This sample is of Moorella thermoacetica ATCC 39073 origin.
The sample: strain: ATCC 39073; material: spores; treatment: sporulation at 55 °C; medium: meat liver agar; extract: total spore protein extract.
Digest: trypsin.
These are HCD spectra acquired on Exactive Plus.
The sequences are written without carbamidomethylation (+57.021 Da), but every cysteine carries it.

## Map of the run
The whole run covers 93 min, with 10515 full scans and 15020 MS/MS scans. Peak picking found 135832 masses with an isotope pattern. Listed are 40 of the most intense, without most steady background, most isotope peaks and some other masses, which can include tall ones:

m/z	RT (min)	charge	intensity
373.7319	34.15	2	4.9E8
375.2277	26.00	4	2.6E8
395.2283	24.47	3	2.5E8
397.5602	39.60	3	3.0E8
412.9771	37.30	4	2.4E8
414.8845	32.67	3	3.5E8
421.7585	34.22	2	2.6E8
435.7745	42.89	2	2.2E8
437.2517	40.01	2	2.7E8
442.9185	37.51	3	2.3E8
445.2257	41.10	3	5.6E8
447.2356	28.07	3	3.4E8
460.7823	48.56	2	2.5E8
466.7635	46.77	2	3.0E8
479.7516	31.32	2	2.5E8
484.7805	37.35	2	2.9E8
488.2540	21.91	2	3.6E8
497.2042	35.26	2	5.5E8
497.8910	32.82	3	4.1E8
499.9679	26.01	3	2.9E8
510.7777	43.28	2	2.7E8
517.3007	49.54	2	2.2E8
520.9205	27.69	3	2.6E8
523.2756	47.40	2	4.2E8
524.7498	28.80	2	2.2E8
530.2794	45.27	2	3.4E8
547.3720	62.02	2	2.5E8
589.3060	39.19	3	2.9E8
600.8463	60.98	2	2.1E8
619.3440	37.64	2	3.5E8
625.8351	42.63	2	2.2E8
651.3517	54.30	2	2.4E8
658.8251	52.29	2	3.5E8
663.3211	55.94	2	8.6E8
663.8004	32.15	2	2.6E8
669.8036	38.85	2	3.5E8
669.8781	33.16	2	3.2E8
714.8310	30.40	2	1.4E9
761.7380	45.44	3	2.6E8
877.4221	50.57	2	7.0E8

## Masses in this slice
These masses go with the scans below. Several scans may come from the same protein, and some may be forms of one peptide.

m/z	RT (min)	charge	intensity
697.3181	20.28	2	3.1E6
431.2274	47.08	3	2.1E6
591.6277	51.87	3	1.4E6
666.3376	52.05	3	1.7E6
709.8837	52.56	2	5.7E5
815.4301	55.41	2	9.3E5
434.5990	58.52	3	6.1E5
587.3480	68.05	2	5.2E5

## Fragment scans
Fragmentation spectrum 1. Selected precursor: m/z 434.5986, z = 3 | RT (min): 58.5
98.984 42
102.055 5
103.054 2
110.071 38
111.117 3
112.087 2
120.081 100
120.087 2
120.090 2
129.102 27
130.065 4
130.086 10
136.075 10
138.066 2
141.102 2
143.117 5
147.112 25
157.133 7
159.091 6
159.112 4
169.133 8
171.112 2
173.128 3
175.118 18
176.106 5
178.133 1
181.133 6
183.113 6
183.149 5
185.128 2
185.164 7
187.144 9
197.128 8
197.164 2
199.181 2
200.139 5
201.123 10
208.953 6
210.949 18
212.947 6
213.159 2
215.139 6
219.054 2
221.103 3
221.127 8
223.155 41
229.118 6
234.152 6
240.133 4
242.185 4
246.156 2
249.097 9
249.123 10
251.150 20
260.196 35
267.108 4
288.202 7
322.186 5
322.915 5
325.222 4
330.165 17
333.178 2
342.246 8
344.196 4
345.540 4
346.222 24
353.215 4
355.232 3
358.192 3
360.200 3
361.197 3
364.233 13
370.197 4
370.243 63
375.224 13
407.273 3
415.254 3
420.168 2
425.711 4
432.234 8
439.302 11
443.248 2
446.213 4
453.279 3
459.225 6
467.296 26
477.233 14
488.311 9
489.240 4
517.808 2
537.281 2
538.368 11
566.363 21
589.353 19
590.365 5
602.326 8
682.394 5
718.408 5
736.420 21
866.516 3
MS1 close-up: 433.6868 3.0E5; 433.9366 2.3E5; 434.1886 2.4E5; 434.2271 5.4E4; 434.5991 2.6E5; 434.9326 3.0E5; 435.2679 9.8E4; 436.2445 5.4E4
Leading candidate: KAGIPVFTIDIK
Conf.: 99%
Other contenders: none close
From: Monosaccharide ABC transporter substrate-binding protein, CUT2 family (Moth_0612, Q2RKU7)
Peaks accounted for: 120.081 [b3-H2O(2+)]; 129.102 [y1-H2O]; 130.086 [y1-NH3]; 147.112 [y1]; 183.113 [b2-NH3]; 200.139 [b2]; 234.152 [b5(2+)]; 240.133 [b3-NH3]; 242.185 [y2-H2O]; 260.196 [y2]; 330.165 [int. TID]; 342.246 [a4]; 344.196 [int. PVF]; 353.215 [b4-NH3]; 358.192 [y3-NH3]; 360.200 [y6-NH3(2+)]; 370.243 [b4]; 375.224 [y3]; 439.302 [a5]; 443.248 [int. TIDI]; 467.296 [b5]; 477.233 [int. FTID]; 488.311 [y4]; 538.368 [a6]; 566.363 [b6]; 589.353 [y5]; 718.408 [y6-H2O]; 736.420 [y6]

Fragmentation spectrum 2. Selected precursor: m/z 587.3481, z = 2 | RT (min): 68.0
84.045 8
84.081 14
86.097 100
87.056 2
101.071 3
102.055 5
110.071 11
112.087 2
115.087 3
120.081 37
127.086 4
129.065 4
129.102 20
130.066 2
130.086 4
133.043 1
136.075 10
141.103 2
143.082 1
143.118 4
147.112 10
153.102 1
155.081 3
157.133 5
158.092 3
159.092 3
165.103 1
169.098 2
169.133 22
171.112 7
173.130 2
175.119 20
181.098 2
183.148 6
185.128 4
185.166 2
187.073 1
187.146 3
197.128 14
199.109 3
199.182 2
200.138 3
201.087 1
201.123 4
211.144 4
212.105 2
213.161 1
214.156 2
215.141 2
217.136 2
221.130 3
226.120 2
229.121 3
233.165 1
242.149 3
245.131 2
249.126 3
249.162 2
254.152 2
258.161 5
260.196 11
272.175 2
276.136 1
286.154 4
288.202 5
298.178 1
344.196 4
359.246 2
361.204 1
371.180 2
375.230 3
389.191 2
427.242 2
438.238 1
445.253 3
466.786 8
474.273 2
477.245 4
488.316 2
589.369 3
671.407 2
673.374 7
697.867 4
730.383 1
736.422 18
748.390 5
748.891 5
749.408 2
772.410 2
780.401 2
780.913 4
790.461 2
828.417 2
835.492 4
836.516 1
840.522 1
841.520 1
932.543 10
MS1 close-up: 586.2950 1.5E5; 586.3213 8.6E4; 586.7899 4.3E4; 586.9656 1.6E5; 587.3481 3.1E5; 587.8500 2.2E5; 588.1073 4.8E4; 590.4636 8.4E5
Against scan 1, the neutral mass is about 128.09 Da lighter. The peaks in common include scan 1's y1, y2 and y6. Moved by the same mass: that scan's b4 to 242.149 (b3 here).
Leading candidate: AGIPVFTIDIK
Conf.: 99%
Other contenders: none close
From: Monosaccharide ABC transporter substrate-binding protein, CUT2 family (Moth_0612, Q2RKU7)
Peaks accounted for: 84.081 [Imm-K-NH3]; 86.097 [Imm-L/I]; 101.071 [a2]; 120.081 [Imm-F]; 129.065 [b2]; 129.102 [y1-H2O]; 130.086 [y1-NH3]; 147.112 [y1]; 214.156 [a3]; 242.149 [b3]; 260.196 [y2]; 344.196 [int. PVF]; 736.422 [y6]; 835.492 [y7]; 932.543 [y8]

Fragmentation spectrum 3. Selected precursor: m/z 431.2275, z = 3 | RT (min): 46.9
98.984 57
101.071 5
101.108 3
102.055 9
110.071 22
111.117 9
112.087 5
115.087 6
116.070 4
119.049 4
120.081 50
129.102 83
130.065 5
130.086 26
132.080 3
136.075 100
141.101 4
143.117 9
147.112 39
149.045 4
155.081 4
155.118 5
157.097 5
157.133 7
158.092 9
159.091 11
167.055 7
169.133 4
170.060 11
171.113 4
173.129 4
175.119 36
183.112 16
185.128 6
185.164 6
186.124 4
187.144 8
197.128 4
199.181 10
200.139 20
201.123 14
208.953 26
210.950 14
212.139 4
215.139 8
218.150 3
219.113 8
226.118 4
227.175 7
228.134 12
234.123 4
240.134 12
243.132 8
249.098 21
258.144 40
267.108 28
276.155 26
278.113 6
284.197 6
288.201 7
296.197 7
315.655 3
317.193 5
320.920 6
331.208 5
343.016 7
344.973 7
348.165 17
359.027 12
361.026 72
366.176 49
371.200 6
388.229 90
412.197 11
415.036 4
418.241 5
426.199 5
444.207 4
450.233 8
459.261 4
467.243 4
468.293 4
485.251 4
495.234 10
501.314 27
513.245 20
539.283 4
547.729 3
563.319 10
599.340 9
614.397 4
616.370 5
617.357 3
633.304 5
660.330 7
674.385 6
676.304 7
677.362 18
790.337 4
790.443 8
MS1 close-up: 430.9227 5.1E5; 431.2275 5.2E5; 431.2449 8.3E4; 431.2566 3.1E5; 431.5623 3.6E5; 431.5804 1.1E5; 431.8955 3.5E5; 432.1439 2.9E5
Leading candidate: EHVFYNLIEK
Conf.: 99%
Other contenders: none close
From: Monosaccharide ABC transporter substrate-binding protein, CUT2 family (Moth_0612, Q2RKU7)
Peaks accounted for: 101.108 [Imm-K]; 102.055 [a1]; 110.071 [Imm-H]; 120.081 [Imm-F]; 129.102 [y1-H2O]; 130.086 [y1-NH3]; 136.075 [Imm-Y]; 147.112 [y1]; 249.098 [b2-H2O]; 258.144 [y2-H2O]; 267.108 [b2]; 276.155 [y2]; 348.165 [b3-H2O]; 366.176 [b3]; 485.251 [a4]; 495.234 [b4-H2O]; 513.245 [b4]; 599.340 [y5-NH3]; 616.370 [y5]; 676.304 [b5]

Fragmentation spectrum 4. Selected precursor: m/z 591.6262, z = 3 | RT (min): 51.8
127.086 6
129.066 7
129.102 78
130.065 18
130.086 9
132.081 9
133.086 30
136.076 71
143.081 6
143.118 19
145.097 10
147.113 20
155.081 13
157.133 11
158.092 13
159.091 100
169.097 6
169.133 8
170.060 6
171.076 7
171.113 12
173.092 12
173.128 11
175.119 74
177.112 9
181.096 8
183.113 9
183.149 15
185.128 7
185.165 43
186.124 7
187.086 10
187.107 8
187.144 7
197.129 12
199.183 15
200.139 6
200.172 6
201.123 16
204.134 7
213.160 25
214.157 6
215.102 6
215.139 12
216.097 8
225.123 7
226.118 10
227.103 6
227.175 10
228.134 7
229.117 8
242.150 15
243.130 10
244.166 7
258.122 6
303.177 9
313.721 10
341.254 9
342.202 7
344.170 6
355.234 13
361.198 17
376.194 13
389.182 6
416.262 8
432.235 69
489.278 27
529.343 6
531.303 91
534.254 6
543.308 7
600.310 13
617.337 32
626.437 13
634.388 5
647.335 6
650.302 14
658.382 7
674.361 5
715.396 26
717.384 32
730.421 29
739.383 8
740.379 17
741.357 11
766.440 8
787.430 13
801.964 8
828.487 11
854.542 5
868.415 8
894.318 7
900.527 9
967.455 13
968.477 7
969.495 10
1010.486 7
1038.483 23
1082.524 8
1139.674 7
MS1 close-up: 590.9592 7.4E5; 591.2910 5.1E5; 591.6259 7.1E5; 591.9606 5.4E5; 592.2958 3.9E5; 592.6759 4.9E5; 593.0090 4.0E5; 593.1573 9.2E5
Leading candidate: unassigned

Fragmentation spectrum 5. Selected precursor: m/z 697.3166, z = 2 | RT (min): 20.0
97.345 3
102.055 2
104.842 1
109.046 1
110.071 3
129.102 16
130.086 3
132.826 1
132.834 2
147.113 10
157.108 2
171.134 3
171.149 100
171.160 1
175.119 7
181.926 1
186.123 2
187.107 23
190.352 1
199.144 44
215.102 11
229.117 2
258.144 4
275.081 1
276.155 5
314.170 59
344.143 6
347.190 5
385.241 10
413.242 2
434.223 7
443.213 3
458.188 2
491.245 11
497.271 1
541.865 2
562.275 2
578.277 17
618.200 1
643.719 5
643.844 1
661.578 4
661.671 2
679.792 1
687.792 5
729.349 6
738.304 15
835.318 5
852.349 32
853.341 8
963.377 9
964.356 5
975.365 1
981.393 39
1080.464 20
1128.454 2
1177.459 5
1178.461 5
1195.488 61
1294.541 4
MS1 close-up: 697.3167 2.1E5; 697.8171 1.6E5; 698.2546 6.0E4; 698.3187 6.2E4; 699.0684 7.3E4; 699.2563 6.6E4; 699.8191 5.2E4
Leading candidate: VVDVENCSGSAEK
Conf.: 99%
Other contenders: none close
From: Monosaccharide ABC transporter substrate-binding protein, CUT2 family (Moth_0612, Q2RKU7)
Peaks accounted for: 102.055 [Imm-E]; 129.102 [y1-H2O]; 130.086 [y1-NH3]; 147.113 [y1]; 171.149 [a2]; 187.107 [int. VD-CO]; 199.144 [b2]; 215.102 [int. VD]; 229.117 [int. VE]; 258.144 [y2-H2O]; 275.081 [int. NC]; 276.155 [y2]; 314.170 [b3]; 344.143 [int. DVE]; 347.190 [y3]; 385.241 [a4]; 413.242 [b4]; 434.223 [y4]; 443.213 [int. VDVE]; 458.188 [int. DVEN]; 491.245 [y5]; 578.277 [y6]; 738.304 [y7]; 835.318 [y8-NH3]; 852.349 [y8]; 963.377 [y9-H2O]; 981.393 [y9]; 1080.464 [y10]; 1178.461 [y11-NH3]; 1195.488 [y11]

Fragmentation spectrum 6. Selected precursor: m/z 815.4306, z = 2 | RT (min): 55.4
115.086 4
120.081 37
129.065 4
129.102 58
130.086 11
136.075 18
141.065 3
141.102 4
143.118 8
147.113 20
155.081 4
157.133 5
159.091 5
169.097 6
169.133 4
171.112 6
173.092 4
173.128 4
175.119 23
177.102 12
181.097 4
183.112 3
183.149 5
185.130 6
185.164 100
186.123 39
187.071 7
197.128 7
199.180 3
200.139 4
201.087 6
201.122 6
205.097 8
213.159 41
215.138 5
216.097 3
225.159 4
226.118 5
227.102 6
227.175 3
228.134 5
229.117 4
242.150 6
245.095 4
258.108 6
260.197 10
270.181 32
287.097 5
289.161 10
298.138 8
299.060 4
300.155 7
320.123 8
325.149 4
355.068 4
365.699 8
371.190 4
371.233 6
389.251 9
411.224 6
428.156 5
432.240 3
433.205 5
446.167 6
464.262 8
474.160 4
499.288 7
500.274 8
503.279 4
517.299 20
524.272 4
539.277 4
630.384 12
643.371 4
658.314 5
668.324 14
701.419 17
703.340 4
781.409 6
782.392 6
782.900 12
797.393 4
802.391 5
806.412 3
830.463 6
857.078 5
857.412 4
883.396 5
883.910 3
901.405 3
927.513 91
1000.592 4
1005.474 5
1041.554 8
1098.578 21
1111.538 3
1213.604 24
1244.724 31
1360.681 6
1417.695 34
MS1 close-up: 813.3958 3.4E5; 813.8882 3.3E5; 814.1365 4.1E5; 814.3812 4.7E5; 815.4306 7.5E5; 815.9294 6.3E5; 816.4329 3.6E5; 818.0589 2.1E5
Leading candidate: VIGFDGNPEAIQEIK
Conf.: 99%
Other contenders: none close
From: Monosaccharide ABC transporter substrate-binding protein, CUT2 family (Moth_0612, Q2RKU7)
Peaks accounted for: 120.081 [Imm-F]; 129.102 [y1-H2O]; 130.086 [y1-NH3]; 143.118 [int. IG-CO]; 147.113 [y1]; 157.133 [int. AI-CO]; 171.112 [int. IG]; 173.092 [int. EA-CO]; 177.102 [int. GF-CO]; 185.130 [int. AI]; 185.164 [a2]; 201.087 [int. EA]; 205.097 [int. GF]; 213.159 [b2]; 227.102 [int. PE]; 242.150 [int. IQ]; 258.108 [int. QE]; 260.197 [y2]; 270.181 [b3]; 287.097 [int. DGN]; 298.138 [int. PEA]; 320.123 [int. GFD]; 371.190 [int. IQE]; 371.233 [y3-H2O]; 411.224 [int. PEAI]; 433.205 [int. IGFD]; 464.262 [y8(2+)]; 499.288 [y4-H2O]; 500.274 [y4-NH3]; 517.299 [y4]; 630.384 [y5]; 668.324 [int. PEAIQE]; 701.419 [y6]; 703.340 [b7]; 830.463 [y7]; 927.513 [y8]; 1041.554 [y9]; 1098.578 [y10]; 1213.604 [y11]; 1360.681 [y12]; 1417.695 [y13]

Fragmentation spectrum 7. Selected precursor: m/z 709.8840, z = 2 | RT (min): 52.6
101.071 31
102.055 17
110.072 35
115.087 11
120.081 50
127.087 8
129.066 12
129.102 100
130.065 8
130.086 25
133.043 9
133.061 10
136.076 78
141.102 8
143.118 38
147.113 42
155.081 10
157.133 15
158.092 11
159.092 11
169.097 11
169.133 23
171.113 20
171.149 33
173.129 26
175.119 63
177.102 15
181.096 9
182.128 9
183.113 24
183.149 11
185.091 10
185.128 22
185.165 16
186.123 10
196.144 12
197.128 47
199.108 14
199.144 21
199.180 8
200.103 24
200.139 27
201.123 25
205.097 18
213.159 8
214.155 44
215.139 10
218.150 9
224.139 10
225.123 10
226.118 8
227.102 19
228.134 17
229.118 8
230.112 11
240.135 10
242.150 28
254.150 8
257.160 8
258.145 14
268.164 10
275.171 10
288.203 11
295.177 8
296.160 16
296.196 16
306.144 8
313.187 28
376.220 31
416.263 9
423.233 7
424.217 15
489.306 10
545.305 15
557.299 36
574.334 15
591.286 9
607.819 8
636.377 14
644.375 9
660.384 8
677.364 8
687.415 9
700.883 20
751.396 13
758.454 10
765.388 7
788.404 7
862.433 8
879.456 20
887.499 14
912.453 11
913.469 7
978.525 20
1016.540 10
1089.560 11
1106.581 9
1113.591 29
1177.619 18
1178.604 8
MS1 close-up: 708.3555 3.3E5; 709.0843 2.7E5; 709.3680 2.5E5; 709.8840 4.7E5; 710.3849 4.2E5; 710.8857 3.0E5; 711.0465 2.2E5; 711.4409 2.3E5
Leading candidate: QLAQVQDFITQK
Conf.: 99%
Other contenders: none close
From: Monosaccharide ABC transporter substrate-binding protein, CUT2 family (Moth_0612, Q2RKU7)
Peaks accounted for: 101.071 [a1]; 120.081 [Imm-F]; 129.102 [y1-H2O]; 130.086 [y1-NH3]; 147.113 [y1]; 214.155 [a2]; 224.139 [b2-H2O]; 225.123 [b2-NH3]; 242.150 [b2]; 257.160 [y2-H2O]; 258.145 [y2-NH3]; 275.171 [y2]; 295.177 [b3-H2O]; 296.160 [b3-NH3]; 313.187 [b3]; 376.220 [y3]; 423.233 [b4-H2O]; 424.217 [b4-NH3]; 489.306 [y4]; 636.377 [y5]; 700.883 [parent-H2O(2+)]; 751.396 [y6]; 765.388 [b7-H2O]; 862.433 [y7-NH3]; 879.456 [y7]; 912.453 [b8-H2O]; 978.525 [y8]; 1089.560 [y9-NH3]; 1106.581 [y9]; 1177.619 [y10]

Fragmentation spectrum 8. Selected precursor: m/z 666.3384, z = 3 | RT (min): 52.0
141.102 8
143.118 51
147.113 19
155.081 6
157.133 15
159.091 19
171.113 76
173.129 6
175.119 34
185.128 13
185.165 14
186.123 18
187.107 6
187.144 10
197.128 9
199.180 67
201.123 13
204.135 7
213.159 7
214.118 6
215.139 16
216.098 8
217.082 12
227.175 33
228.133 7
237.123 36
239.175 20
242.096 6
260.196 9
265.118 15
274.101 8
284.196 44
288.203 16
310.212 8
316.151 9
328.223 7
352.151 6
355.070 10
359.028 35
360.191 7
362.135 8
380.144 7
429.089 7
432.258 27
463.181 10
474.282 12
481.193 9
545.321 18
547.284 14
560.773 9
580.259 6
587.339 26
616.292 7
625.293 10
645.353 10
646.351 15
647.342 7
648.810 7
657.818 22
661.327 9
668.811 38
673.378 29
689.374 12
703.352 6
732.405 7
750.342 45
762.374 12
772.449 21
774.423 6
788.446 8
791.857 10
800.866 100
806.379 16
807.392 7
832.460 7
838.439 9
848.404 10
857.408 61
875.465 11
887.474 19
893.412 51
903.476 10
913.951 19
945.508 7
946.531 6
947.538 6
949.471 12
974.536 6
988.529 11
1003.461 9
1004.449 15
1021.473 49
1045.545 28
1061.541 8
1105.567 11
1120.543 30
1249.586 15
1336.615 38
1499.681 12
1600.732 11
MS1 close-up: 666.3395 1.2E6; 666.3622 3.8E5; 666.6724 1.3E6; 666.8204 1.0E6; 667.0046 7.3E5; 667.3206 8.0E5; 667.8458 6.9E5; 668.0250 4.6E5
Leading candidate: VAIITYSEVQSCVDREK
Conf.: 99%
Other contenders: none close
From: Monosaccharide ABC transporter substrate-binding protein, CUT2 family (Moth_0612, Q2RKU7)
Peaks accounted for: 143.118 [a2]; 147.113 [y1]; 157.133 [int. AI-CO]; 171.113 [b2]; 185.128 [int. AI]; 187.144 [int. IT-CO]; 197.128 [int. IT-H2O]; 199.180 [int. II-CO]; 215.139 [int. IT]; 216.098 [int. QS]; 217.082 [int. SE]; 227.175 [int. II]; 228.133 [int. VQ]; 237.123 [int. TY-CO]; 265.118 [int. TY]; 284.196 [b3]; 310.212 [int. IIT-H2O]; 316.151 [int. SEV]; 328.223 [int. IIT]; 352.151 [int. TYS]; 362.135 [int. YSE-H2O]; 380.144 [int. YSE]; 432.258 [y3]; 481.193 [int. TYSE]; 547.284 [y4]; 560.773 [y9(2+)]; 616.292 [y10-H2O(2+)]; 625.293 [y10(2+)]; 646.351 [y5]; 668.811 [y11(2+)]; 750.342 [y12(2+)]; 791.857 [y13-H2O(2+)]; 800.866 [y13(2+)]; 806.379 [y6]; 848.404 [y14-H2O(2+)]; 857.408 [y14(2+)]; 893.412 [y7]; 913.951 [y15(2+)]; 949.471 [y16(2+)]; 1003.461 [y8-H2O]; 1004.449 [y8-NH3]; 1021.473 [y8]; 1120.543 [y9]; 1249.586 [y10]; 1336.615 [y11]; 1499.681 [y12]; 1600.732 [y13]

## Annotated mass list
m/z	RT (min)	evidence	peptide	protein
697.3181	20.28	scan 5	VVDVENCSGSAEK	Monosaccharide ABC transporter substrate-binding protein, CUT2 family (Q2RKU7)
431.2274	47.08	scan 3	EHVFYNLIEK	Monosaccharide ABC transporter substrate-binding protein, CUT2 family (Q2RKU7)
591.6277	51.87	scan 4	no label	-
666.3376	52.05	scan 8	VAIITYSEVQSCVDREK	Monosaccharide ABC transporter substrate-binding protein, CUT2 family (Q2RKU7)
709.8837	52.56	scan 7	QLAQVQDFITQK	Monosaccharide ABC transporter substrate-binding protein, CUT2 family (Q2RKU7)
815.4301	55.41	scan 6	VIGFDGNPEAIQEIK	Monosaccharide ABC transporter substrate-binding protein, CUT2 family (Q2RKU7)
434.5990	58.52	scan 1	KAGIPVFTIDIK	Monosaccharide ABC transporter substrate-binding protein, CUT2 family (Q2RKU7)
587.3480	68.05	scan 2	AGIPVFTIDIK	Monosaccharide ABC transporter substrate-binding protein, CUT2 family (Q2RKU7)

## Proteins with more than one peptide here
- Scans 1, 2, 3, 5, 6, 7 and 8: 7 peptides of Monosaccharide ABC transporter substrate-binding protein, CUT2 family (Moth_0612, Q2RKU7). These scans cover residues 64-73, 98-109, 132-143, 178-194, 208-220 and 262-276 of its 326 residues.